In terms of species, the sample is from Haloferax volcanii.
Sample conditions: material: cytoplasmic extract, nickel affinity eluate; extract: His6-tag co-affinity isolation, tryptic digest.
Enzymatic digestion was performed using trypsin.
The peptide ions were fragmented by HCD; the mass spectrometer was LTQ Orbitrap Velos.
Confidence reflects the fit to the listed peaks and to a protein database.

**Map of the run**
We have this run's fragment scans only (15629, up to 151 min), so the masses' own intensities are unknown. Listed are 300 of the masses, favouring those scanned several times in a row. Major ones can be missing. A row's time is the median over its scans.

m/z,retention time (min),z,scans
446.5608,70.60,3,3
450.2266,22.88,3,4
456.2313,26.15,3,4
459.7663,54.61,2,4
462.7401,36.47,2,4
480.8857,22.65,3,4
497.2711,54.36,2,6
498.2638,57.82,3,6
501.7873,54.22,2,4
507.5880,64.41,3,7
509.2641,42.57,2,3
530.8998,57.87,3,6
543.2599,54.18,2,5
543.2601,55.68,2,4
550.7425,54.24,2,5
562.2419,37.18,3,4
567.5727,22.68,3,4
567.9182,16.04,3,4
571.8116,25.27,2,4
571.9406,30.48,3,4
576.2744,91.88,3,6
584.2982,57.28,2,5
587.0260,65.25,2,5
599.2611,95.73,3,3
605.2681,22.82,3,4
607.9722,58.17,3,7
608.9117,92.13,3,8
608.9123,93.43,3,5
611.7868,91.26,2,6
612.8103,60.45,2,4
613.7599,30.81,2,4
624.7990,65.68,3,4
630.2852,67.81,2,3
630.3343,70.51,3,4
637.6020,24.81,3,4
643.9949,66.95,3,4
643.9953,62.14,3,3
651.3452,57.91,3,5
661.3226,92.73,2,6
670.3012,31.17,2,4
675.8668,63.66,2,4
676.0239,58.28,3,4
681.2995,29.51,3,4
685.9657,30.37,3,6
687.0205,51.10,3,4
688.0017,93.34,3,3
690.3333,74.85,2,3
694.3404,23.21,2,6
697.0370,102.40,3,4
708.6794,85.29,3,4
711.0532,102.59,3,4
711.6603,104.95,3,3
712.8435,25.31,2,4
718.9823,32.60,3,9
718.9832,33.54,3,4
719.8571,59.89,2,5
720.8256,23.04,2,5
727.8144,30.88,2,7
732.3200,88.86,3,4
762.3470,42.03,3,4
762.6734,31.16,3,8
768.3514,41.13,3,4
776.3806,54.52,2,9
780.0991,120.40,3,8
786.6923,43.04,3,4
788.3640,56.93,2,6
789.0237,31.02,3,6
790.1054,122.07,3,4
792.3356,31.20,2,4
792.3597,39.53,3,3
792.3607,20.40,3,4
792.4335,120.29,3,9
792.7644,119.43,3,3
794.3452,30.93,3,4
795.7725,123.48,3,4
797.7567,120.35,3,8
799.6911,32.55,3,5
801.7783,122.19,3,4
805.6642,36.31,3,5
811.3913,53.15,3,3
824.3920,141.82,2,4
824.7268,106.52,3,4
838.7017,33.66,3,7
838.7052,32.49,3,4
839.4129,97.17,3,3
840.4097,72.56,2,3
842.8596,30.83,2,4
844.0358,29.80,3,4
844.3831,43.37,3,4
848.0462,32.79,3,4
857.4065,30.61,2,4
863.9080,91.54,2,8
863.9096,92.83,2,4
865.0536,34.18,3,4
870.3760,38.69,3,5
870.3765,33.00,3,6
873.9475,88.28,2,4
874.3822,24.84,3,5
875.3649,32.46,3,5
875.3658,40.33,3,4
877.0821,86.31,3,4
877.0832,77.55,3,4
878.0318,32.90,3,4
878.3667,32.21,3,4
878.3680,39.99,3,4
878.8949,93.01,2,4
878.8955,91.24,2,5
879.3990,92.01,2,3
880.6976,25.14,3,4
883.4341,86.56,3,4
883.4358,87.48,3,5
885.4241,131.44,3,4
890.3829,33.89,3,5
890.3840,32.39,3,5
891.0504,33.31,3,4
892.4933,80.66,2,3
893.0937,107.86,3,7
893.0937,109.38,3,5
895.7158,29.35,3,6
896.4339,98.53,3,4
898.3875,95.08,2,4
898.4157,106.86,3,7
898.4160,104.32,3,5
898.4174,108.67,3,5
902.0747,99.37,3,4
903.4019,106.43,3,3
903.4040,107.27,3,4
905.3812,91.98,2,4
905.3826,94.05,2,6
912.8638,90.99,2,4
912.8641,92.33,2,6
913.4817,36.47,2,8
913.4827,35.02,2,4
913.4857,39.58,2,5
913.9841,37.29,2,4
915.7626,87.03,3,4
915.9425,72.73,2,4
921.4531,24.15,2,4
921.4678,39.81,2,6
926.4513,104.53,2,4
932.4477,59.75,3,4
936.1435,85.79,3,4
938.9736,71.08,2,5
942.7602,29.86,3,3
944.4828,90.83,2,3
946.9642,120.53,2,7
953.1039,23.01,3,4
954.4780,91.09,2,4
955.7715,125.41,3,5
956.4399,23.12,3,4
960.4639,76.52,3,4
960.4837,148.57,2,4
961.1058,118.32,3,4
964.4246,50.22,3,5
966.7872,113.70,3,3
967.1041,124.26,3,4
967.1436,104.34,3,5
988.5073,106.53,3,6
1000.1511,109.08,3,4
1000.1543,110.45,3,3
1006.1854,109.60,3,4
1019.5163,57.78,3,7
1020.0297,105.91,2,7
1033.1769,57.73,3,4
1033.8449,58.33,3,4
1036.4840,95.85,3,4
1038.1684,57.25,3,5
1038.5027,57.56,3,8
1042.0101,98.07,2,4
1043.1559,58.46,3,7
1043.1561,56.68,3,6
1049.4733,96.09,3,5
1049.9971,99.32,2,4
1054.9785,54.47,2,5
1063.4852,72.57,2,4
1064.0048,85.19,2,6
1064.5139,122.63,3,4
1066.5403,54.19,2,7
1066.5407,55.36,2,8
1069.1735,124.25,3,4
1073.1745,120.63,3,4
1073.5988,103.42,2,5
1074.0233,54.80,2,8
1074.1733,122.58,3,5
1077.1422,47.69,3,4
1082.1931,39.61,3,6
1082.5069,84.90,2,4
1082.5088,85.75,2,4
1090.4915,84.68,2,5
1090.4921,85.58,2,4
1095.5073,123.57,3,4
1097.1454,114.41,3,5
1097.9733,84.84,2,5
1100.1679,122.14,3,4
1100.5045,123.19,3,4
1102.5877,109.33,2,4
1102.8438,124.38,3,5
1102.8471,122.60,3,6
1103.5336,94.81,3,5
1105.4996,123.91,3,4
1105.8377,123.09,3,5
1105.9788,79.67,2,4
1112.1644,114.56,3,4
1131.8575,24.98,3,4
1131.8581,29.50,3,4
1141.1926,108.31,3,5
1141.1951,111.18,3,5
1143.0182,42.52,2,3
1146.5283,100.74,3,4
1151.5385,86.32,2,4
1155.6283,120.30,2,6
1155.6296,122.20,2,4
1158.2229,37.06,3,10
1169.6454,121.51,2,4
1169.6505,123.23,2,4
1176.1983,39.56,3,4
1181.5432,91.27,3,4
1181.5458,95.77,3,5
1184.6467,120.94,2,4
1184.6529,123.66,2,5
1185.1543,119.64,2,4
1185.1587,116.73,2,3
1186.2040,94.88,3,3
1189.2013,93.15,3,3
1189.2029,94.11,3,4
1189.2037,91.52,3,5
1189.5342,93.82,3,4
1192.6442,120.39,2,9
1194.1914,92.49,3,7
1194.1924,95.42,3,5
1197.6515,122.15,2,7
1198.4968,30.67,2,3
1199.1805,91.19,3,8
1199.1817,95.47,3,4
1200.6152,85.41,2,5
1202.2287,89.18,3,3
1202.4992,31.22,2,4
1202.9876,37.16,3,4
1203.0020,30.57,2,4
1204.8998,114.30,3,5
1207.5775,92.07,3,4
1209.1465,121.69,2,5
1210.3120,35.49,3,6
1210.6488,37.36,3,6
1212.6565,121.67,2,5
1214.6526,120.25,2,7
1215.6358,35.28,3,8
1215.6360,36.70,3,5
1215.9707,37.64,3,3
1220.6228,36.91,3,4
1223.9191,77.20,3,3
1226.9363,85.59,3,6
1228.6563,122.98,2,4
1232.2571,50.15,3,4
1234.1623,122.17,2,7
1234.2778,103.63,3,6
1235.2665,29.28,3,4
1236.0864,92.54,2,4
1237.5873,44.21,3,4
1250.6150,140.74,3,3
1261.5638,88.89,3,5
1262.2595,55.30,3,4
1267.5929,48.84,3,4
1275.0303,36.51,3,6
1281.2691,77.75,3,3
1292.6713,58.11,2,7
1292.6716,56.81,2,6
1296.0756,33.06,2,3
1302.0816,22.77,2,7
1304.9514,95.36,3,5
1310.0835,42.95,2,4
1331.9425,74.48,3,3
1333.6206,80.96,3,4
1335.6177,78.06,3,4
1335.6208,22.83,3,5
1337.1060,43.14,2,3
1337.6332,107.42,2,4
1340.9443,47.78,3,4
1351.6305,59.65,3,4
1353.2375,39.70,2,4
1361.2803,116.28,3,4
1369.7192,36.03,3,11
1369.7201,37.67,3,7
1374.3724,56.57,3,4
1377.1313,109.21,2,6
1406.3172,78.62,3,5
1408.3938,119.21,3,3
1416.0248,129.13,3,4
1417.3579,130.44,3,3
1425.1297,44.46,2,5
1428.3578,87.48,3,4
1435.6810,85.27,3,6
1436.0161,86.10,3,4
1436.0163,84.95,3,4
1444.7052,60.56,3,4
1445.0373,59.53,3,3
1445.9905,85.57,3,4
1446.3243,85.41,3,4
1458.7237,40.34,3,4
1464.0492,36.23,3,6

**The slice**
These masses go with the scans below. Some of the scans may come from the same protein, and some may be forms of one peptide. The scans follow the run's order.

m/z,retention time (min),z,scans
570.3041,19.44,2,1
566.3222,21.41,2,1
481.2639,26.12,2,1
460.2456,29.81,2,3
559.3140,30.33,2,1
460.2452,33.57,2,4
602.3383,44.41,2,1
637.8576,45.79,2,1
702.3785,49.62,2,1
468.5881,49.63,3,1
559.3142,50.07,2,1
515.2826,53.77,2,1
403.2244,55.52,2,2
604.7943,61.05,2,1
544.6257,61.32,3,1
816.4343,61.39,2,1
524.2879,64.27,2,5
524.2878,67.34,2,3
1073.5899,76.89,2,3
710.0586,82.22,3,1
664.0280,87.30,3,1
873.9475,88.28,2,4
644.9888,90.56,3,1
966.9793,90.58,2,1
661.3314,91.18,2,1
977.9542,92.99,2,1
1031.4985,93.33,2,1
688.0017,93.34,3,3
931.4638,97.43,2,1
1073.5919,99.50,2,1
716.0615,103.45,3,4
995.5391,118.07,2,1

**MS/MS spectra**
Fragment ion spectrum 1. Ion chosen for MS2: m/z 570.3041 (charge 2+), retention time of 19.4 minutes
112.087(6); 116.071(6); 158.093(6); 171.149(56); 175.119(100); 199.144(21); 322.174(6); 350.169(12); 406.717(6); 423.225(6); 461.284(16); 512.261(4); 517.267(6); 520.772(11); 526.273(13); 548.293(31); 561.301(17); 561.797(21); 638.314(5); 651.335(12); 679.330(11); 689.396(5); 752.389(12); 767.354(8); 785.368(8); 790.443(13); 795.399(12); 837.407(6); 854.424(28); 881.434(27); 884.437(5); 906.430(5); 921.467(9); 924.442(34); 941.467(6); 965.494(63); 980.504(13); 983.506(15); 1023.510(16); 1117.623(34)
Assigned peaks:
112.087  immonium R-NH3
158.093  y1-NH3
171.149  a2
175.119  y1
199.144  b2
322.174  a3
350.169  b3
461.284  y4
512.261  y9-NH3²⁺
520.772  y9²⁺
561.301  precursor-H2O²⁺
561.797  precursor-NH3²⁺
651.335  a6
679.330  b6
689.396  y6
790.443  y7
924.442  y8-NH3
941.467  y8
965.494  b9
1023.510  y9-NH3
Proposed peptide: VVETVETGKR plus a sodium ion in place of a proton (+21.982 Da), site not determined - 90%
Source protein: Translation initiation factor eIF-2B (FQA18_04565, A0A6C0UW22)

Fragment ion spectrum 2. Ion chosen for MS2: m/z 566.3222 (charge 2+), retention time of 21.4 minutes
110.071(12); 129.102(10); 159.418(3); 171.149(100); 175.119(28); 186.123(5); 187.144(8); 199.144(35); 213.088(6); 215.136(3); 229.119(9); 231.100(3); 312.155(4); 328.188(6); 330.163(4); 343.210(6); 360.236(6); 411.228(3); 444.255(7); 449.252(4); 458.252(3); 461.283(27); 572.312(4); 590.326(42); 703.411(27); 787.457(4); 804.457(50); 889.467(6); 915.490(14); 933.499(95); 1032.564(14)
Assigned peaks: none made
Proposed peptide: no reliable match

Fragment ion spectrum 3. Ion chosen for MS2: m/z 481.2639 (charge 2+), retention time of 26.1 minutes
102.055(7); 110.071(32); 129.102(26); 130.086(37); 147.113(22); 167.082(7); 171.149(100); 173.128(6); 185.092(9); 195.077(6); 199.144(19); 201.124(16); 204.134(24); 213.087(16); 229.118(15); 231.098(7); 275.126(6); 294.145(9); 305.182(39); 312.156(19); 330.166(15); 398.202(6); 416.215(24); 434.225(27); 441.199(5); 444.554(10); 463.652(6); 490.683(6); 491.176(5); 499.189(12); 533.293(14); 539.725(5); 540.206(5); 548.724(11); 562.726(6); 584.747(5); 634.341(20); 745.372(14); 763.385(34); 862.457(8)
Assigned peaks:
102.055  immonium E
129.102  y1-H2O
130.086  y1-NH3
147.113  y1
171.149  a2
173.128  internal TV-CO
199.144  b2
201.124  internal TV
204.134  y2
213.087  internal ET-H2O
229.118  internal VE
231.098  internal ET
305.182  y3
312.156  internal VET-H2O
330.166  internal VET
416.215  y4-H2O
434.225  y4
533.293  y5
634.341  y6
745.372  y7-H2O
763.385  y7
862.457  y8
Proposed peptide: VVETVETGK - 99%
Source protein: Translation initiation factor eIF-2B (FQA18_04565, A0A6C0UW22)

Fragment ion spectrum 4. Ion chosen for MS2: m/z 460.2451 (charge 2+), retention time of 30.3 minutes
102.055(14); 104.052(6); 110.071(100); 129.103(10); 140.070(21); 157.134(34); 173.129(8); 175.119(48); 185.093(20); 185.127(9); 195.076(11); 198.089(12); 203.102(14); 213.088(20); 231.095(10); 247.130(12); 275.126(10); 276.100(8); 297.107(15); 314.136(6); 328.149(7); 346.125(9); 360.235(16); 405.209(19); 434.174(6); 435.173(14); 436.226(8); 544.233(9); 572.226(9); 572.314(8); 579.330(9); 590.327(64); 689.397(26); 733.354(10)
Assigned peaks:
102.055  a1
175.119  y1
203.102  a2
213.088  b2-H2O
231.095  b2
360.235  y3
572.314  y5-H2O
590.327  y5
689.397  y6
Proposed peptide: ETVETGKR - 98%
Source protein: Translation initiation factor eIF-2B (FQA18_04565, A0A6C0UW22)

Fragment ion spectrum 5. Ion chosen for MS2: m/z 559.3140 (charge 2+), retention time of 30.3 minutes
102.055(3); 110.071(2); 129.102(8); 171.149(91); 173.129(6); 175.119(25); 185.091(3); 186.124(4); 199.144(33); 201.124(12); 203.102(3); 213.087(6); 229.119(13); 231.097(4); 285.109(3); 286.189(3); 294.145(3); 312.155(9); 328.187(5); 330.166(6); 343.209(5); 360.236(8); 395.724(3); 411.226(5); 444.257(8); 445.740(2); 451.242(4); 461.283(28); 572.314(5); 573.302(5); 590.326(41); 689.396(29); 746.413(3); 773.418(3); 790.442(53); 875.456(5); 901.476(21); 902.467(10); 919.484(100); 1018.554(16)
Compared with scan 1, the neutral mass is about 21.98 Da lighter. Recurring here: scan 1's b2, y1, y4, y6 and y7. Moved by the same mass: that scan's b3 to 328.187, y8 to 919.484.
Assigned peaks:
102.055  immonium E
171.149  a2
173.129  internal TV-CO
175.119  y1
186.124  internal GK
199.144  b2
201.124  internal TV
203.102  internal ET-CO
213.087  internal ET-H2O
229.119  internal VE
231.097  internal ET
286.189  y2-NH3
312.155  internal VET-H2O
328.187  b3
330.166  internal VET
343.209  y3-NH3
360.236  y3
395.724  y7²⁺
411.226  b4-H2O
444.257  y4-NH3
451.242  y8-H2O²⁺
461.283  y4
572.314  y5-H2O
573.302  y5-NH3
590.326  y5
689.396  y6
773.418  y7-NH3
790.442  y7
901.476  y8-H2O
902.467  y8-NH3
919.484  y8
1018.554  y9
Proposed peptide: VVETVETGKR - 99%
Source protein: Translation initiation factor eIF-2B (FQA18_04565, A0A6C0UW22)

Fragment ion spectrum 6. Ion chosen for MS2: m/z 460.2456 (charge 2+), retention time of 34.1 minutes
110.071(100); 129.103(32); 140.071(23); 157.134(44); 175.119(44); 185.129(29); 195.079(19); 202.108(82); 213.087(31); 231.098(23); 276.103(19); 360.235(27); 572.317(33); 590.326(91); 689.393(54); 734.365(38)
The same precursor as scan 4, but 4 min later. Recurring here: that scan's b2, y1, y3, y5 and y6.
Assigned peaks:
175.119  y1
213.087  b2-H2O
231.098  b2
360.235  y3
572.317  y5-H2O
590.326  y5
689.393  y6
Proposed peptide: ETVETGKR - 99%
Source protein: Translation initiation factor eIF-2B (FQA18_04565, A0A6C0UW22)

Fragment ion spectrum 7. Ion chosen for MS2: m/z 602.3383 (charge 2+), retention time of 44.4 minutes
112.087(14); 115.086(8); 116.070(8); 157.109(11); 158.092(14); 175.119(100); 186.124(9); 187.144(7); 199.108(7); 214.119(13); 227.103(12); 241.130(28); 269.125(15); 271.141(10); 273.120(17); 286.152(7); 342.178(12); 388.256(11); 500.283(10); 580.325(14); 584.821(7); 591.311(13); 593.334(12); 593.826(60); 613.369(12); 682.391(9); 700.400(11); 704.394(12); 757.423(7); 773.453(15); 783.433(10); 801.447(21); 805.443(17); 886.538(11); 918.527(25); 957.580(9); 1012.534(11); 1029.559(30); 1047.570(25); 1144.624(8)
Assigned peaks:
112.087  immonium R-NH3
157.109  y1-H2O
158.092  y1-NH3
175.119  y1
269.125  b2-NH3
273.120  y2-NH3
286.152  b2
500.283  b4
591.311  y5
593.334  precursor-H2O²⁺
593.826  precursor-NH3²⁺
613.369  b5
682.391  b6-H2O
700.400  b6
704.394  y6
773.453  a7
783.433  b7-H2O
801.447  b7
805.443  y7
918.527  y8
1012.534  b9-NH3
1029.559  b9
1047.570  y9
Proposed peptide: RELTLSTIDR - 99%
Source protein: Translation initiation factor eIF-2B (FQA18_04565, A0A6C0UW22)

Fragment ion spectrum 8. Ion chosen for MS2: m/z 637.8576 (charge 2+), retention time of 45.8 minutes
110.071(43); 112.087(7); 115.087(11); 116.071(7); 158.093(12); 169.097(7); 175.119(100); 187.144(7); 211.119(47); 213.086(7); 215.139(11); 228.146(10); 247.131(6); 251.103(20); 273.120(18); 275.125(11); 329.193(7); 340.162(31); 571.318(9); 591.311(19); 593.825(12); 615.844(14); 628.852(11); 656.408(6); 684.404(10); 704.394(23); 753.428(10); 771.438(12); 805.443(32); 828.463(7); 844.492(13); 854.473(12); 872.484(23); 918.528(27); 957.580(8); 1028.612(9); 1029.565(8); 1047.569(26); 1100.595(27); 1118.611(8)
Relative to scan 7, this peptide measures about 71.04 Da heavier. Shared peaks include scan 7's y1, y5, y6, y7, y8 and y9. Shifted by that mass: scan 7's b4 to 571.318 (b5 here), b5 to 684.404 (b6 here), b6 to 771.438 (b7 here), b7 to 872.484 (b8 here), b9 to 1100.595 (b10 here).
Assigned peaks:
112.087  immonium R-NH3
158.093  y1-NH3
175.119  y1
187.144  internal LT-CO
211.119  b2-NH3
215.139  internal LT
228.146  b2
273.120  y2-NH3
329.193  a3
340.162  b3-NH3
571.318  b5
591.311  y5
593.825  y10-NH3²⁺
628.852  precursor-H2O²⁺
656.408  a6
684.404  b6
704.394  y6
753.428  b7-H2O
771.438  b7
805.443  y7
844.492  a8
854.473  b8-H2O
872.484  b8
918.528  y8
1029.565  y9-H2O
1047.569  y9
1100.595  b10
Proposed peptide: ARELTLSTIDR - 99%
Source protein: Translation initiation factor eIF-2B (FQA18_04565, A0A6C0UW22)

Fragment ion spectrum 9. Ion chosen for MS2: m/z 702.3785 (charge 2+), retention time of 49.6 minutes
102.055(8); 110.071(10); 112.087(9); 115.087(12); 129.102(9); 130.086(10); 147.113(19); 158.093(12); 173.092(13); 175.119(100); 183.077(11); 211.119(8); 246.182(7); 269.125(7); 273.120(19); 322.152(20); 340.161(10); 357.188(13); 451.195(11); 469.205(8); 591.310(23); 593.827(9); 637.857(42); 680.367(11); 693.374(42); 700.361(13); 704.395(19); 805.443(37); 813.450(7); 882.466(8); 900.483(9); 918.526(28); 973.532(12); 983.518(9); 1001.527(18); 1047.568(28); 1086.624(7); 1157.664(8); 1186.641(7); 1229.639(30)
Relative to scan 8, the neutral mass is about 129.04 Da heavier. Recurring here: scan 8's y1, y5, y6, y7, y8 and y9. Shifted by that mass: that scan's b2 to 357.188 (b3 here), b5 to 700.361 (b6 here), b6 to 813.450 (b7 here), b7 to 900.483 (b8 here), b8 to 1001.527 (b9 here).
Assigned peaks:
102.055  a1
112.087  immonium R-NH3
158.093  y1-NH3
173.092  a2
175.119  y1
183.077  b2-H2O
273.120  y2-NH3
340.161  b3-NH3
357.188  b3
469.205  b4-NH3
591.310  y5
593.827  y10-NH3²⁺
637.857  y11²⁺
693.374  precursor-H2O²⁺
700.361  b6
704.395  y6
805.443  y7
813.450  b7
882.466  b8-H2O
900.483  b8
918.526  y8
973.532  a9
983.518  b9-H2O
1001.527  b9
1047.568  y9
1186.641  y10-NH3
1229.639  b11
Proposed peptide: EARELTLSTIDR - 99%
Source protein: Translation initiation factor eIF-2B (FQA18_04565, A0A6C0UW22)

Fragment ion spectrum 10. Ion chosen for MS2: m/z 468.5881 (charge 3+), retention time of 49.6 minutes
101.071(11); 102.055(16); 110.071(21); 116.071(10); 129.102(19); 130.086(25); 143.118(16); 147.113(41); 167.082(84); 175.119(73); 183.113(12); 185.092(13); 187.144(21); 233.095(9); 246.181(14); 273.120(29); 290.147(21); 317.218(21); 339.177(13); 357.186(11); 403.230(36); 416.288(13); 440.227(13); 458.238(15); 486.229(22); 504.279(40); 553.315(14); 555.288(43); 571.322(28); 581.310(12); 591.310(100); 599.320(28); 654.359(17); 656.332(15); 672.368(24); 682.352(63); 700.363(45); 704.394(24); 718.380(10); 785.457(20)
Same neutral mass as scan 9, at another charge and at about the same time. The peaks in common include that scan's b3, b6, y1, y5 and y6.
Assigned peaks:
102.055  a1
175.119  y1
273.120  y2-NH3
290.147  y2
339.177  b3-H2O
357.186  b3
403.230  y3
458.238  a4
486.229  b4
504.279  y4
571.322  a5
581.310  b5-H2O
591.310  y5
599.320  b5
672.368  a6
682.352  b6-H2O
700.363  b6
704.394  y6
Proposed peptide: EARELTLSTIDR - 99%
Source protein: Translation initiation factor eIF-2B (FQA18_04565, A0A6C0UW22)

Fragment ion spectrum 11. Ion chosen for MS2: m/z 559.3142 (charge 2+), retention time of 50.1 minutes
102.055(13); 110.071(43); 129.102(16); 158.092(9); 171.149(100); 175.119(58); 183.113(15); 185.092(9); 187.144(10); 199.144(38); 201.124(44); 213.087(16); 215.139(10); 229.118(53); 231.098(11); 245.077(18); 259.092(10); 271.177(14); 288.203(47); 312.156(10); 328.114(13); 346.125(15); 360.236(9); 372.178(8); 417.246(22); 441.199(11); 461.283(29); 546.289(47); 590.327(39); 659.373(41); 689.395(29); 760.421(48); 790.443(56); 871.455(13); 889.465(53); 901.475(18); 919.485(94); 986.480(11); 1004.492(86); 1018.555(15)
The same precursor as scan 5, but 20 min later. Shared peaks include scan 5's y1, y3, y4, y5, y6, y7, y8 and y9.
Assigned peaks:
102.055  immonium E
158.092  y1-NH3
171.149  a2
175.119  y1
183.113  internal TV-H2O
199.144  b2
201.124  internal TV
213.087  internal ET-H2O
229.118  internal VE
231.098  internal ET
360.236  y3
461.283  y4
590.327  y5
689.395  y6
790.443  y7
901.475  y8-H2O
919.485  y8
1018.555  y9
Proposed peptide: VVETVETGKR - 99%
Source protein: Translation initiation factor eIF-2B (FQA18_04565, A0A6C0UW22)

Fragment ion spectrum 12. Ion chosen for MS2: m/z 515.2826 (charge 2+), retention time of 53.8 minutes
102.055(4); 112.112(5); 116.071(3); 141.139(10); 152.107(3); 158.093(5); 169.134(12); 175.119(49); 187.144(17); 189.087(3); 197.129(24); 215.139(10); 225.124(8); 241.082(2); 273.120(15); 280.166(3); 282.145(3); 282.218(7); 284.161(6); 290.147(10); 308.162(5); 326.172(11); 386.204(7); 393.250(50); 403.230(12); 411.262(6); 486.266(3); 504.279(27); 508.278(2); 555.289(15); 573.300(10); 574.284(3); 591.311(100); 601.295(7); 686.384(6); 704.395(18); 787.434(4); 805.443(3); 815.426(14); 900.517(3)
Assigned peaks:
158.093  y1-NH3
175.119  y1
187.144  internal LT-CO
189.087  internal ST
197.129  a2
215.139  internal LT
225.124  b2
273.120  y2-NH3
290.147  y2
308.162  b3-H2O
326.172  b3
386.204  y3-NH3
403.230  y3
486.266  y4-H2O
504.279  y4
508.278  b5-H2O
573.300  y5-H2O
574.284  y5-NH3
591.311  y5
686.384  y6-H2O
704.395  y6
787.434  y7-H2O
805.443  y7
900.517  y8-H2O
Proposed peptide: E[-18.0106]LTLSTIDR - 45% or ELT[-18.0106]LSTIDR - 40%
These differ only in where the modification sits.
Source protein: Translation initiation factor eIF-2B (FQA18_04565, A0A6C0UW22)

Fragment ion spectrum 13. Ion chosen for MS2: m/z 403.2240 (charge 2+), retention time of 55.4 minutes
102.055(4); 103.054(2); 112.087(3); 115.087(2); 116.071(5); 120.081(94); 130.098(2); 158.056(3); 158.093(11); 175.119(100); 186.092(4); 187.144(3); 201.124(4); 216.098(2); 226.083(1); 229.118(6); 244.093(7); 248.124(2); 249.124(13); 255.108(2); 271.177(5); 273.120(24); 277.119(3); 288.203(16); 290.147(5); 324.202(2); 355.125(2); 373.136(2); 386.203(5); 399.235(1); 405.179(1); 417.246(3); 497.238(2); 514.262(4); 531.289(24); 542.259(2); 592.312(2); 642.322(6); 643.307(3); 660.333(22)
Assigned peaks: none made
Proposed peptide: no confident match

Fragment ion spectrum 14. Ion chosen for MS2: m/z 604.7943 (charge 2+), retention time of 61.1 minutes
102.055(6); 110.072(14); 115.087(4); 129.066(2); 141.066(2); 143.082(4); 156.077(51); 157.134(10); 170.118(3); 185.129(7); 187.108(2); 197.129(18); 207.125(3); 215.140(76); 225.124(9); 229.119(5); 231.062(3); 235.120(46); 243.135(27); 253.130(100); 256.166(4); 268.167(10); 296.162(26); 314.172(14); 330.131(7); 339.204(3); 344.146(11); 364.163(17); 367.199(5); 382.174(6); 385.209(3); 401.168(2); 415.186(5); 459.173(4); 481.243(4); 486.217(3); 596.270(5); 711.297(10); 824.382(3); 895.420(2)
Assigned peaks:
102.055  a1
110.072  immonium H
115.087  internal AA-CO
143.082  internal AA
156.077  y1
157.134  internal LA-CO
185.129  internal LA
215.140  a2
225.124  b2-H2O
229.119  internal ID
231.062  internal DD
235.120  y2-H2O
243.135  b2
253.130  y2
256.166  internal LAA
296.162  b3-H2O
314.172  b3
330.131  internal DDV
344.146  internal IDD
364.163  y3-H2O
367.199  b4-H2O
382.174  y3
385.209  b4
415.186  internal AIDD
459.173  internal DDVE
481.243  y4
596.270  y5
711.297  y6
824.382  y7
895.420  y8
Proposed peptide: ELAAIDDVEPH - 99%
Source protein: Translation initiation factor eIF-2B (FQA18_04565, A0A6C0UW22)

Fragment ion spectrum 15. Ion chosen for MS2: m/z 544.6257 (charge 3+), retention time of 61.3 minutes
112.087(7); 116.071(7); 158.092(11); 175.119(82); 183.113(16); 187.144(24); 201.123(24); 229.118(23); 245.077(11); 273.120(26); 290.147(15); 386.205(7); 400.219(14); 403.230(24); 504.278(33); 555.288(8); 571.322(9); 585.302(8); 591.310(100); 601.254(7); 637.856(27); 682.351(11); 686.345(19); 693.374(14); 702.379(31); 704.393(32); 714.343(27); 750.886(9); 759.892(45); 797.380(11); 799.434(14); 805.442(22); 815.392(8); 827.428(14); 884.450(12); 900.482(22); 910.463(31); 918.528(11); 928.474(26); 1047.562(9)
Compared with scan 10, the neutral mass is about 228.11 Da heavier. Shared peaks include that scan's y1, y2, y3, y4, y5 and y6. Moved by the same mass: that scan's b3 to 585.302 (b5 here), b4 to 714.343 (b6 here), b5 to 827.428 (b7 here), b6 to 928.474 (b8 here).
Assigned peaks:
112.087  immonium R-NH3
158.092  y1-NH3
175.119  y1
201.123  a2
229.118  b2
245.077  internal DE
273.120  y2-NH3
290.147  y2
386.205  y3-NH3
403.230  y3
504.278  y4
585.302  b5
591.310  y5
637.856  y11²⁺
686.345  a6
693.374  y12-H2O²⁺
702.379  y12²⁺
704.393  y6
714.343  b6
750.886  y13-H2O²⁺
759.892  y13²⁺
799.434  a7
805.442  y7
827.428  b7
900.482  a8
910.463  b8-H2O
918.528  y8
928.474  b8
1047.562  y9
Proposed peptide: LDEARELTLSTIDR - 99%
Source protein: Translation initiation factor eIF-2B (FQA18_04565, A0A6C0UW22)

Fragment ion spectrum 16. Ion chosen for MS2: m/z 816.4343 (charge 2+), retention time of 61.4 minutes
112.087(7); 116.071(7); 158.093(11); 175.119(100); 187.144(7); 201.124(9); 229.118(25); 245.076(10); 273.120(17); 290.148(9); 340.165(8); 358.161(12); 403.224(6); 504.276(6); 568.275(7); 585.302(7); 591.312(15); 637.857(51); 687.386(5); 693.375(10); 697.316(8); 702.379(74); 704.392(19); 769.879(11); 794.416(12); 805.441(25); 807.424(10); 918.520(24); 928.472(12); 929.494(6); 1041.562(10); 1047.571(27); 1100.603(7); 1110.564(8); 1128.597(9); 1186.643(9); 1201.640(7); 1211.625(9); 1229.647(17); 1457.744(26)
The same neutral mass as scan 15, in a different charge state and at about the same time. Recurring here: that scan's y4, y5, y6, y7, y8, y9, y11²⁺ and y12²⁺.
Assigned peaks:
112.087  immonium R-NH3
158.093  y1-NH3
175.119  y1
201.124  a2
229.118  b2
245.076  internal DE
273.120  y2-NH3
290.148  y2
358.161  b3
403.224  y3
504.276  y4
568.275  b5-NH3
585.302  b5
591.312  y5
637.857  y11²⁺
693.375  y12-H2O²⁺
697.316  b6-NH3
702.379  y12²⁺
704.392  y6
805.441  y7
807.424  precursor-H2O²⁺
918.520  y8
928.472  b8
1041.562  b9
1047.571  y9
1110.564  b10-H2O
1128.597  b10
1186.643  y10-NH3
1201.640  a11
1211.625  b11-H2O
1229.647  b11
1457.744  b13
Proposed peptide: LDEARELTLSTIDR - 99%
Source protein: Translation initiation factor eIF-2B (FQA18_04565, A0A6C0UW22)

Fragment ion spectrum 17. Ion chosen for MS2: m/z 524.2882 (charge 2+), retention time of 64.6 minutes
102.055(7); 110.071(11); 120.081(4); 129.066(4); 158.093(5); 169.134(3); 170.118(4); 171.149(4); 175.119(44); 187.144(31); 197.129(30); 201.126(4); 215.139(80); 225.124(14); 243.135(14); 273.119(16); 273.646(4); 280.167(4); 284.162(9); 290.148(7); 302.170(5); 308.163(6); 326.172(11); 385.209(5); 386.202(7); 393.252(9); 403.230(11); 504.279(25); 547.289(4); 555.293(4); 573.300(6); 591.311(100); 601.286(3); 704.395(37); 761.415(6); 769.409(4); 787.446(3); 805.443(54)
Relative to scan 7, this peptide measures about 156.10 Da lighter. Shared peaks include that scan's y1, y5, y6 and y7.
Assigned peaks:
102.055  a1
158.093  y1-NH3
175.119  y1
215.139  a2
225.124  b2-H2O
243.135  b2
273.119  y2-NH3
284.162  internal TLS-H2O
290.148  y2
302.170  internal TLS
326.172  b3-H2O
386.202  y3-NH3
403.230  y3
504.279  y4
573.300  y5-H2O
591.311  y5
704.395  y6
805.443  y7
Proposed peptide: ELTLSTIDR - 99%
Source protein: Translation initiation factor eIF-2B (FQA18_04565, A0A6C0UW22)

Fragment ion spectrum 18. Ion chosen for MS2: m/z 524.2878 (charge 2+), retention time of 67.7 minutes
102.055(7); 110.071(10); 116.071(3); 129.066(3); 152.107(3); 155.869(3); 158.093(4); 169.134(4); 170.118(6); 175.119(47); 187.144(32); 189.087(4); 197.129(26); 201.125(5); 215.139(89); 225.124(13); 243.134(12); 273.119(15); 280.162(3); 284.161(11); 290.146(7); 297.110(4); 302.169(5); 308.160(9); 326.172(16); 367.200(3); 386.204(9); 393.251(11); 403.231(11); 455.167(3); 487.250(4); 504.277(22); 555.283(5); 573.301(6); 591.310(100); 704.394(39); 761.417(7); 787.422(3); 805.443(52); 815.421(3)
The same precursor as scan 17, but 3 min later. Shared peaks include scan 17's b2, y1, y2, y3, y4, y5, y6 and y7.
Assigned peaks:
102.055  a1
158.093  y1-NH3
175.119  y1
189.087  internal ST
201.125  internal LS
215.139  a2
225.124  b2-H2O
243.134  b2
273.119  y2-NH3
284.161  internal TLS-H2O
290.146  y2
302.169  internal TLS
326.172  b3-H2O
386.204  y3-NH3
403.231  y3
487.250  y4-NH3
504.277  y4
573.301  y5-H2O
591.310  y5
704.394  y6
805.443  y7
Proposed peptide: ELTLSTIDR - 99%
Source protein: Translation initiation factor eIF-2B (FQA18_04565, A0A6C0UW22)

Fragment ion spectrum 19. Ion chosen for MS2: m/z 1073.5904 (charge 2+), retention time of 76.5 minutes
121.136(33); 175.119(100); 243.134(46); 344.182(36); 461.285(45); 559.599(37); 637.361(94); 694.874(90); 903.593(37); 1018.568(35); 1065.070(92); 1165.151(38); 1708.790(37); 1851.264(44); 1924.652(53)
Against scan 11, the neutral mass is about 1028.55 Da heavier. Recurring here: scan 11's y1, y4 and y9.
Assigned peaks:
175.119  y1
243.134  b2
344.182  b3
461.285  y4
637.361  y11²⁺
694.874  y12²⁺
1018.568  y9
1065.070  precursor-NH3²⁺
Proposed peptide: ELTLSTIDRVVETVETGKR - 90%
Source protein: Translation initiation factor eIF-2B (FQA18_04565, A0A6C0UW22)

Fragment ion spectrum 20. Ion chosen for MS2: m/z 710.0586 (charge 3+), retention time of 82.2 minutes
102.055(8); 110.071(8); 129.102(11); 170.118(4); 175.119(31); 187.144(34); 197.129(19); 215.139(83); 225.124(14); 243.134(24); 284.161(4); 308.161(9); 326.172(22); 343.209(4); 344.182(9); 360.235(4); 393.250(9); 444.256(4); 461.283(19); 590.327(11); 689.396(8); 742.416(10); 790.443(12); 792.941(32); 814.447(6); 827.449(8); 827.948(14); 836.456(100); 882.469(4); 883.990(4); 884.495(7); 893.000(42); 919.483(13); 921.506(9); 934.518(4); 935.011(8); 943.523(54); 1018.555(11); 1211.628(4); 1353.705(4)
Compared with scan 19, this peptide measures about 18.01 Da lighter. The peaks in common include scan 19's b2, b3, y1, y4 and y9.
Assigned peaks:
102.055  a1
175.119  y1
215.139  a2
225.124  b2-H2O
243.134  b2
326.172  b3-H2O
343.209  y3-NH3
344.182  b3
360.235  y3
444.256  y4-NH3
461.283  y4
590.327  y5
689.396  y6
742.416  y13²⁺
790.443  y7
792.941  y14²⁺
827.449  y15-H2O²⁺
827.948  y15-NH3²⁺
836.456  y15²⁺
883.990  y16-H2O²⁺
884.495  y16-H2O²⁺ iso1
893.000  y16²⁺
919.483  y8
934.518  y17-H2O²⁺
935.011  y17-NH3²⁺
943.523  y17²⁺
1018.555  y9
1353.705  y12-NH3
Proposed peptide: ELTLSTID[-18.0106]RVVETVETGKR - 85%
Source protein: Translation initiation factor eIF-2B (FQA18_04565, A0A6C0UW22)

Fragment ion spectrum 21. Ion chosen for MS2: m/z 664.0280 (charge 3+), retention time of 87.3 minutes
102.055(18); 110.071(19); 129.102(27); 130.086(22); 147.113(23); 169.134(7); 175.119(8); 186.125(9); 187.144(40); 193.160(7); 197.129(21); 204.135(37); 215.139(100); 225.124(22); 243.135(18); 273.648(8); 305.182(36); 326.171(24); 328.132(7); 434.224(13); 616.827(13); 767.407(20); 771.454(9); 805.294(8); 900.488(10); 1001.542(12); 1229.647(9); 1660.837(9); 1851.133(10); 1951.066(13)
Compared with scan 19, this peptide measures about 156.10 Da lighter. The peaks in common include that scan's b2. Moved by the same mass, divided by the ion's charge: scan 19's y4 to 305.182 (y3 here), y12²⁺ to 616.827 (y11²⁺ here).
Assigned peaks:
102.055  a1
129.102  y1-H2O
130.086  y1-NH3
147.113  y1
186.125  y2-H2O
204.135  y2
215.139  a2
225.124  b2-H2O
243.135  b2
305.182  y3
326.171  b3-H2O
434.224  y4
616.827  y11²⁺
767.407  y14²⁺
Proposed peptide: ELTLSTIDRVVETVETGK - 90%
Source protein: Translation initiation factor eIF-2B (FQA18_04565, A0A6C0UW22)

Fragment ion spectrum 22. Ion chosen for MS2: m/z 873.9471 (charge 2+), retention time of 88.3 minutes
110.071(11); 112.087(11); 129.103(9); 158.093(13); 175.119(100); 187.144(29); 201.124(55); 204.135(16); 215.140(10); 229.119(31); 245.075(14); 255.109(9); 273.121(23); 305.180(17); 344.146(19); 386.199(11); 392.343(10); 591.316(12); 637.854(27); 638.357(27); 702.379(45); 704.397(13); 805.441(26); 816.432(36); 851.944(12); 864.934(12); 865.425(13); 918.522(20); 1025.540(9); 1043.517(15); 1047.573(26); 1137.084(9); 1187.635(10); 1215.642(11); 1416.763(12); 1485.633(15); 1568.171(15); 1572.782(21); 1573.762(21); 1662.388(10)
Compared with scan 15, the neutral mass is about 115.02 Da heavier. The peaks in common include that scan's y1, y5, y6, y7, y8, y9, y11²⁺ and y12²⁺. Moved by the same mass: that scan's b2 to 344.146 (b3 here), b8 to 1043.517 (b9 here).
Assigned peaks:
112.087  immonium R-NH3
158.093  y1-NH3
175.119  y1
187.144  internal LT-CO
201.124  a2
215.140  internal LT
229.119  b2
245.075  internal DE
273.121  y2-NH3
344.146  b3
386.199  y3-NH3
591.316  y5
637.854  y11²⁺
638.357  y11²⁺ iso1
702.379  y12²⁺
704.397  y6
805.441  y7
816.432  y14²⁺
864.934  precursor-H2O²⁺
865.425  precursor-NH3²⁺
918.522  y8
1043.517  b9
1047.573  y9
1572.782  b14
Proposed peptide: DLDEARELTLSTIDR - 99%
Source protein: Translation initiation factor eIF-2B (FQA18_04565, A0A6C0UW22)

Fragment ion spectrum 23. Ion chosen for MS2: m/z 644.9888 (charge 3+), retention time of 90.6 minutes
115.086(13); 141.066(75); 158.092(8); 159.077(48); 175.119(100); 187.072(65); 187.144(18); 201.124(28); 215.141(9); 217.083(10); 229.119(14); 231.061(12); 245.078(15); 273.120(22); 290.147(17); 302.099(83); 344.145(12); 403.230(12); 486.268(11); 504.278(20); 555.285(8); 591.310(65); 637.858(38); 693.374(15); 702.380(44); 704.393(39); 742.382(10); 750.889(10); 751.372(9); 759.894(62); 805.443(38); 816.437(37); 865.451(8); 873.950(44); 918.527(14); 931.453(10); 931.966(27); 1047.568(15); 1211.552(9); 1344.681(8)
Compared with scan 22, the neutral mass is about 186.06 Da heavier. Shared peaks include that scan's y5, y6, y7, y8, y9, y11²⁺, y12²⁺ and y14²⁺.
Assigned peaks:
158.092  y1-NH3
159.077  a2
175.119  y1
187.072  b2
187.144  internal LT-CO
201.124  internal LS
215.141  internal LT
217.083  internal DE-CO
229.119  internal DL
231.061  internal DD
245.078  internal DE
273.120  y2-NH3
290.147  y2
302.099  b3
344.145  internal DDL
403.230  y3
486.268  y4-H2O
504.278  y4
591.310  y5
637.858  y11²⁺
693.374  y12-H2O²⁺
702.380  y12²⁺
704.393  y6
750.889  y13-H2O²⁺
759.894  y13²⁺
805.443  y7
816.437  y14²⁺
873.950  y15²⁺
918.527  y8
1047.568  y9
1211.552  b11-H2O
Proposed peptide: ADDLDEARELTLSTIDR - 99%
Source protein: Translation initiation factor eIF-2B (FQA18_04565, A0A6C0UW22)

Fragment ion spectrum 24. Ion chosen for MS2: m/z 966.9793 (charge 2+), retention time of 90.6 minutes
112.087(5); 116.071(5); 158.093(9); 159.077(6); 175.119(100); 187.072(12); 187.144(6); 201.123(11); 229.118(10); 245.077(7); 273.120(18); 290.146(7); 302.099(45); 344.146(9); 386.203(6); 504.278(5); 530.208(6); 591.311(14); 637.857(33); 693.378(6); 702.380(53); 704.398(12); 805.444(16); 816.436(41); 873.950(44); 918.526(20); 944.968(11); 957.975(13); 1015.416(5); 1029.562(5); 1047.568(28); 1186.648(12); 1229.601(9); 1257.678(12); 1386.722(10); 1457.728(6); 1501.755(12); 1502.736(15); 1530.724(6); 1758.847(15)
The same neutral mass as scan 23, at another charge and at about the same time. Shared peaks include that scan's y6, y7, y8, y9, y11²⁺, y12²⁺, y14²⁺ and y15²⁺.
Assigned peaks:
112.087  immonium R-NH3
158.093  y1-NH3
159.077  a2
175.119  y1
187.072  b2
201.123  internal LS
229.118  internal DL
245.077  internal DE
273.120  y2-NH3
290.146  y2
302.099  b3
344.146  internal DDL
386.203  y3-NH3
504.278  y4
530.208  b5
591.311  y5
637.857  y11²⁺
693.378  y12-H2O²⁺
702.380  y12²⁺
704.398  y6
805.444  y7
816.436  y14²⁺
873.950  y15²⁺
918.526  y8
957.975  precursor-H2O²⁺
1029.562  y9-H2O
1047.568  y9
1186.648  y10-NH3
1257.678  y11-NH3
1386.722  y12-NH3
1501.755  y13-NH3
1502.736  a14
1530.724  b14
1758.847  b16
Proposed peptide: ADDLDEARELTLSTIDR - 99%
Source protein: Translation initiation factor eIF-2B (FQA18_04565, A0A6C0UW22)

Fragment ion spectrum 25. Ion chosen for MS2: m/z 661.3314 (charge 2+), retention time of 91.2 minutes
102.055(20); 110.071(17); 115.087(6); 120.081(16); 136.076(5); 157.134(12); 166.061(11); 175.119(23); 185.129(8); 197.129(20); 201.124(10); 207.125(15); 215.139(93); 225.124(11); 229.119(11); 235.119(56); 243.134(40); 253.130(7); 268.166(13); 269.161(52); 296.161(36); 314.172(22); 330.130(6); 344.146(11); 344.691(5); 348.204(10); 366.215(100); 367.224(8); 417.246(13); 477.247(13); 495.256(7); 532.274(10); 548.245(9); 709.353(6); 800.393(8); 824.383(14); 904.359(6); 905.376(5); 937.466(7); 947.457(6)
Against scan 14, the neutral mass is about 113.07 Da heavier. The peaks in common include that scan's b2 and b3. Shifted by that mass: scan 14's y2 to 366.215 (y3 here), y3 to 495.256 (y4 here), y5 to 709.353 (y6 here), y6 to 824.383 (y7 here), y7 to 937.466 (y8 here).
Assigned peaks:
102.055  a1
110.071  immonium H
157.134  internal LA-CO
185.129  internal LA
201.124  internal ID-CO
207.125  internal PH-CO
215.139  a2
225.124  b2-H2O
229.119  internal ID
235.119  internal PH
243.134  b2
269.161  y2
296.161  b3-H2O
314.172  b3
330.130  internal DDV
344.146  internal IDD
348.204  y3-H2O
366.215  y3
477.247  y4-H2O
495.256  y4
709.353  y6
824.383  y7
937.466  y8
Proposed peptide: ELAAIDDVEPHL - 90%
Source protein: Translation initiation factor eIF-2B (FQA18_04565, A0A6C0UW22)

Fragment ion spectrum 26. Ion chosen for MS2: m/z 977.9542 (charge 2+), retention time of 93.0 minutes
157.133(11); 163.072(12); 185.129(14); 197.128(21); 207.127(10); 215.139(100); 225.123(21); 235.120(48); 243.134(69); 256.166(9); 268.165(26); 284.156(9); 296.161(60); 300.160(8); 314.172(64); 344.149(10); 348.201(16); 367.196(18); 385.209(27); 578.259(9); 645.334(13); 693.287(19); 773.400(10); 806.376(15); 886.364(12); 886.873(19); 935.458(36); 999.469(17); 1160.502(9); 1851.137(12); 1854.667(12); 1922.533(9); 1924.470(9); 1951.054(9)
Compared with scan 14, the neutral mass is about 746.32 Da heavier. The peaks in common include scan 14's b2, b3 and b4.
Assigned peaks:
157.133  internal LA-CO
163.072  y2
185.129  internal LA
215.139  a2
225.123  b2-H2O
235.120  internal PH
243.134  b2
256.166  internal LAA
296.161  b3-H2O
314.172  b3
348.201  internal PHL
367.196  b4-H2O
385.209  b4
935.458  y10-CH4SO
Proposed peptide: ELAAIDDVEPHLM[+15.9949]VDGASG - 85%
Source protein: Translation initiation factor eIF-2B (FQA18_04565, A0A6C0UW22)

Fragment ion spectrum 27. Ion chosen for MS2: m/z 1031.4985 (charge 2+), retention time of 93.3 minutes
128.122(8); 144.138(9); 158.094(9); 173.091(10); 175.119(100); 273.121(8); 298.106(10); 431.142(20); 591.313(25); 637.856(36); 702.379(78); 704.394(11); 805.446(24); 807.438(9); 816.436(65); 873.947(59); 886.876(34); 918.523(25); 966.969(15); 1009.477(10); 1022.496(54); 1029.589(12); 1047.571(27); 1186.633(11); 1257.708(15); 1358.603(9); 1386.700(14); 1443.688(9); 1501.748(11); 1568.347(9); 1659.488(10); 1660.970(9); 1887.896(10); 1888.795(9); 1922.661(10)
Compared with scan 23, the neutral mass is about 129.04 Da heavier. Recurring here: scan 23's y6, y7, y8, y9, y11²⁺, y12²⁺, y14²⁺ and y15²⁺. Shifted by that mass: that scan's b3 to 431.142 (b4 here).
Assigned peaks:
158.094  y1-NH3
173.091  a2
175.119  y1
273.121  y2-NH3
298.106  b3-H2O
431.142  b4
591.313  y5
637.856  y11²⁺
702.379  y12²⁺
704.394  y6
805.446  y7
807.438  y14-H2O²⁺
816.436  y14²⁺
873.947  y15²⁺
918.523  y8
966.969  y17²⁺
1022.496  precursor-H2O²⁺
1047.571  y9
1186.633  y10-NH3
1358.603  b12
1501.748  y13-NH3
1887.896  b17
Proposed peptide: EADDLDEARELTLSTIDR - 99%
Source protein: Translation initiation factor eIF-2B (FQA18_04565, A0A6C0UW22)

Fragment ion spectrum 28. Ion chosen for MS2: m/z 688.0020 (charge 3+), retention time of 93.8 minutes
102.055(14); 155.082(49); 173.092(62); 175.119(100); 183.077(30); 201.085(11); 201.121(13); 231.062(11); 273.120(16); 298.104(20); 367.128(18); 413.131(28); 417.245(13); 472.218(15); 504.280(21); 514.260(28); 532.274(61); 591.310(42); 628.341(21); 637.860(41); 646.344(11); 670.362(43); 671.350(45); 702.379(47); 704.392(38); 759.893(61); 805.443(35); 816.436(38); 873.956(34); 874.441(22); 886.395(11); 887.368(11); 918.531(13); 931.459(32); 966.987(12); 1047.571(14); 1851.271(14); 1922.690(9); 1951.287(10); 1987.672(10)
The same neutral mass as scan 27, in a different charge state and at about the same time. Recurring here: that scan's y7, y8, y9, y11²⁺, y12²⁺, y14²⁺, y15²⁺ and y17²⁺.
Assigned peaks:
102.055  a1
173.092  a2
175.119  y1
183.077  b2-H2O
201.085  b2
231.062  internal DD
273.120  y2-NH3
298.104  b3-H2O
413.131  b4-H2O
472.218  internal DEAR
504.280  y4
591.310  y5
637.860  y11²⁺
702.379  y12²⁺
704.392  y6
759.893  y13²⁺
805.443  y7
816.436  y14²⁺
873.956  y15²⁺
918.531  y8
931.459  y16²⁺
966.987  y17²⁺
1047.571  y9
Proposed peptide: EADDLDEARELTLSTIDR - 99%
Source protein: Translation initiation factor eIF-2B (FQA18_04565, A0A6C0UW22)

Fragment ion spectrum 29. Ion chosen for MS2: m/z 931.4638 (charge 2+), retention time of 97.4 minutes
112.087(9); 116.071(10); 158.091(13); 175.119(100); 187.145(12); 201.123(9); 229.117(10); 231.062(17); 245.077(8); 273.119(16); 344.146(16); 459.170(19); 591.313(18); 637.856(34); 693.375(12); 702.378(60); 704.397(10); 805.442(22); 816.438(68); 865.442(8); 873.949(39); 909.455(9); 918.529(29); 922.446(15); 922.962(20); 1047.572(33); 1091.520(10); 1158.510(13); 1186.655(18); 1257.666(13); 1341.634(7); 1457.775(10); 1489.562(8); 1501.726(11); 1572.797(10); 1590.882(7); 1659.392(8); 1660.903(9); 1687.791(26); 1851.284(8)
Relative to scan 24, the neutral mass is about 71.03 Da lighter. The peaks in common include scan 24's y6, y7, y8, y9, y11²⁺, y12²⁺, y14²⁺ and y15²⁺. Moved by the same mass: scan 24's b3 to 231.062 (b2 here), b5 to 459.170 (b4 here), b16 to 1687.791 (b15 here).
Assigned peaks:
112.087  immonium R-NH3
158.091  y1-NH3
175.119  y1
201.123  internal LS
229.117  internal DL
231.062  b2
245.077  internal DE
273.119  y2-NH3
344.146  b3
459.170  b4
591.313  y5
637.856  y11²⁺
693.375  y12-H2O²⁺
702.378  y12²⁺
704.397  y6
805.442  y7
816.438  y14²⁺
865.442  y15-NH3²⁺
873.949  y15²⁺
918.529  y8
922.446  precursor-H2O²⁺
922.962  precursor-NH3²⁺
1047.572  y9
1186.655  y10-NH3
1257.666  y11-NH3
1341.634  b12-NH3
1572.797  b14
1687.791  b15
Proposed peptide: DDLDEARELTLSTIDR - 99%
Source protein: Translation initiation factor eIF-2B (FQA18_04565, A0A6C0UW22)

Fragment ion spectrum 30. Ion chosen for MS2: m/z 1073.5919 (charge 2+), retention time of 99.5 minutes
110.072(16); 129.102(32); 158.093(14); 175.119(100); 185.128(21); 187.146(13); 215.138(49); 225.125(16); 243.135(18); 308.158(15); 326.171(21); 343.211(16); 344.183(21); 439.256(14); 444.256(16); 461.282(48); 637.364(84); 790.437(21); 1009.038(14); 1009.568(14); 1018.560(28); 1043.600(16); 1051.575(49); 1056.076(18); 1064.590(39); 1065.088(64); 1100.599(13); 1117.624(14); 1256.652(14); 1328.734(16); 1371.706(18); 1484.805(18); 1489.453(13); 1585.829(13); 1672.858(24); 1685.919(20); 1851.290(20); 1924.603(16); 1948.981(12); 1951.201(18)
Same precursor as scan 19, but 23 min later. Recurring here: scan 19's b2, b3, y1, y4, y9 and y11²⁺.
Assigned peaks:
158.093  y1-NH3
175.119  y1
215.138  a2
225.125  b2-H2O
243.135  b2
326.171  b3-H2O
343.211  y3-NH3
344.183  b3
439.256  b4-H2O
444.256  y4-NH3
461.282  y4
637.364  y11²⁺
790.437  y7
1018.560  y9
1064.590  precursor-H2O²⁺
1065.088  precursor-NH3²⁺
1100.599  y10-NH3
1117.624  y10
1371.706  y12-NH3
1484.805  y13-NH3
1585.829  y14-NH3
1672.858  y15-NH3
1685.919  b15
Proposed peptide: ELTLSTIDRVVETVETGKR - 90%
Source protein: Translation initiation factor eIF-2B (FQA18_04565, A0A6C0UW22)

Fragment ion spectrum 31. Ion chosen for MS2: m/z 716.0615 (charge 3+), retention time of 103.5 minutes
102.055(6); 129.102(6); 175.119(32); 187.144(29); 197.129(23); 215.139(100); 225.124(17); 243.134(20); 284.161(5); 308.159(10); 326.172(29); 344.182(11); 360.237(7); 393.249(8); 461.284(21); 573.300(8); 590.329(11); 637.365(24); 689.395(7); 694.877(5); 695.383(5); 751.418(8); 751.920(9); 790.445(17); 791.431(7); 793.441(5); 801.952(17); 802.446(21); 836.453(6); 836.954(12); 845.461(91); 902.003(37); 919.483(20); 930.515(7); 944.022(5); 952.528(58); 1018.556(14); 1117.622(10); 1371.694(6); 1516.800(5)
Same neutral mass as scan 19, at another charge, but 27 min later. Shared peaks include scan 19's b2, b3, y1, y4, y9, y11²⁺ and y12²⁺.
Assigned peaks:
102.055  a1
175.119  y1
215.139  a2
225.124  b2-H2O
243.134  b2
326.172  b3-H2O
344.182  b3
360.237  y3
461.284  y4
573.300  y5-NH3
590.329  y5
637.365  y11²⁺
689.395  y6
694.877  y12²⁺
695.383  y12²⁺ iso1
751.418  y13²⁺
751.920  y13²⁺ iso1
790.445  y7
801.952  y14²⁺
836.453  y15-H2O²⁺
836.954  y15-NH3²⁺
845.461  y15²⁺
902.003  y16²⁺
919.483  y8
944.022  y17-NH3²⁺
952.528  y17²⁺
1018.556  y9
1117.622  y10
Proposed peptide: ELTLSTIDRVVETVETGKR - 99%
Source protein: Translation initiation factor eIF-2B (FQA18_04565, A0A6C0UW22)

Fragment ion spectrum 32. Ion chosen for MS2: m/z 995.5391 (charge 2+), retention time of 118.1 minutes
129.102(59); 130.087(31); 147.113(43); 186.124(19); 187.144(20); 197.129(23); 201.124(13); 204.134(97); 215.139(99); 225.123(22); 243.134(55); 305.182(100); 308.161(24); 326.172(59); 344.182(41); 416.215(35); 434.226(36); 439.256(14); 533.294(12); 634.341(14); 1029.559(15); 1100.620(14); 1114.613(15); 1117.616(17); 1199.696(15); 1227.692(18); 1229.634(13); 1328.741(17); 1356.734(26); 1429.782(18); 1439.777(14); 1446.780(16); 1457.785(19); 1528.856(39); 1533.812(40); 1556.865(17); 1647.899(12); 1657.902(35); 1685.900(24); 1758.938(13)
The same neutral mass as scan 21, in a different charge state, but 31 min later. Shared peaks include that scan's b2, y1, y2, y3 and y4.
Assigned peaks:
129.102  y1-H2O
130.087  y1-NH3
147.113  y1
186.124  y2-H2O
201.124  internal LS
204.134  y2
215.139  a2
225.123  b2-H2O
243.134  b2
305.182  y3
326.172  b3-H2O
344.182  b3
416.215  y4-H2O
434.226  y4
439.256  b4-H2O
533.294  y5
634.341  y6
1029.559  b9
1117.616  y10
1199.696  a11
1227.692  b11
1328.741  a12
1356.734  b12
1439.777  b13-H2O
1446.780  y13
1457.785  b13
1528.856  a14
1533.812  y14
1556.865  b14
1657.902  a15
1685.900  b15
Proposed peptide: ELTLSTIDRVVETVETGK - 99%
Source protein: Translation initiation factor eIF-2B (FQA18_04565, A0A6C0UW22)

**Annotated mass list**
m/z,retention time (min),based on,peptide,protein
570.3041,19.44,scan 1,VVETVETGKR with a sodium ion in place of a proton (+21.982 Da); the site is not settled,Translation initiation factor eIF-2B (A0A6C0UW22)
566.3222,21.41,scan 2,no label,-
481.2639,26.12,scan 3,VVETVETGK,Translation initiation factor eIF-2B (A0A6C0UW22)
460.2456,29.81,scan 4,ETVETGKR,Translation initiation factor eIF-2B (A0A6C0UW22)
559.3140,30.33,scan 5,VVETVETGKR,Translation initiation factor eIF-2B (A0A6C0UW22)
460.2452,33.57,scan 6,ETVETGKR,Translation initiation factor eIF-2B (A0A6C0UW22)
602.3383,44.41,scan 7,RELTLSTIDR,Translation initiation factor eIF-2B (A0A6C0UW22)
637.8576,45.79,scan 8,ARELTLSTIDR,Translation initiation factor eIF-2B (A0A6C0UW22)
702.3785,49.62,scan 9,EARELTLSTIDR,Translation initiation factor eIF-2B (A0A6C0UW22)
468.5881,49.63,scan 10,EARELTLSTIDR,Translation initiation factor eIF-2B (A0A6C0UW22)
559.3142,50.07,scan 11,VVETVETGKR,Translation initiation factor eIF-2B (A0A6C0UW22)
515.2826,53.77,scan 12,E[-18.0106]LTLSTIDR (site uncertain),Translation initiation factor eIF-2B (A0A6C0UW22)
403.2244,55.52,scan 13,no label,-
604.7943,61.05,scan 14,ELAAIDDVEPH,Translation initiation factor eIF-2B (A0A6C0UW22)
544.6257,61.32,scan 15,LDEARELTLSTIDR,Translation initiation factor eIF-2B (A0A6C0UW22)
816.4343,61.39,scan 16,LDEARELTLSTIDR,Translation initiation factor eIF-2B (A0A6C0UW22)
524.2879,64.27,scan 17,ELTLSTIDR,Translation initiation factor eIF-2B (A0A6C0UW22)
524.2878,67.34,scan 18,ELTLSTIDR,Translation initiation factor eIF-2B (A0A6C0UW22)
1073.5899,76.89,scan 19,ELTLSTIDRVVETVETGKR,Translation initiation factor eIF-2B (A0A6C0UW22)
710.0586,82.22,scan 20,ELTLSTID[-18.0106]RVVETVETGKR,Translation initiation factor eIF-2B (A0A6C0UW22)
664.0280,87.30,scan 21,ELTLSTIDRVVETVETGK,Translation initiation factor eIF-2B (A0A6C0UW22)
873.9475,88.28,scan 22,DLDEARELTLSTIDR,Translation initiation factor eIF-2B (A0A6C0UW22)
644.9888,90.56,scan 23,ADDLDEARELTLSTIDR,Translation initiation factor eIF-2B (A0A6C0UW22)
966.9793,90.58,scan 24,ADDLDEARELTLSTIDR,Translation initiation factor eIF-2B (A0A6C0UW22)
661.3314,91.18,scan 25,ELAAIDDVEPHL,Translation initiation factor eIF-2B (A0A6C0UW22)
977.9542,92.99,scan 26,ELAAIDDVEPHLM[+15.9949]VDGASG,Translation initiation factor eIF-2B (A0A6C0UW22)
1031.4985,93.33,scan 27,EADDLDEARELTLSTIDR,Translation initiation factor eIF-2B (A0A6C0UW22)
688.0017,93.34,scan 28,EADDLDEARELTLSTIDR,Translation initiation factor eIF-2B (A0A6C0UW22)
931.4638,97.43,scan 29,DDLDEARELTLSTIDR,Translation initiation factor eIF-2B (A0A6C0UW22)
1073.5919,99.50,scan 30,ELTLSTIDRVVETVETGKR,Translation initiation factor eIF-2B (A0A6C0UW22)
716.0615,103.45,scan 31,ELTLSTIDRVVETVETGKR,Translation initiation factor eIF-2B (A0A6C0UW22)
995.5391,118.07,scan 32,ELTLSTIDRVVETVETGK,Translation initiation factor eIF-2B (A0A6C0UW22)

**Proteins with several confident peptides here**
- Scans 1, 3, 4, 5, 6, 7, 8, 9, 10, 11, 12, 14, 15, 16, 17, 18, 19, 20, 21, 22, 23, 24, 25, 26, 27, 28, 29, 30, 31 and 32: 17 peptides of Translation initiation factor eIF-2B (FQA18_04565, A0A6C0UW22). These scans cover residues 77-104 and 162-180 of its 282 residues.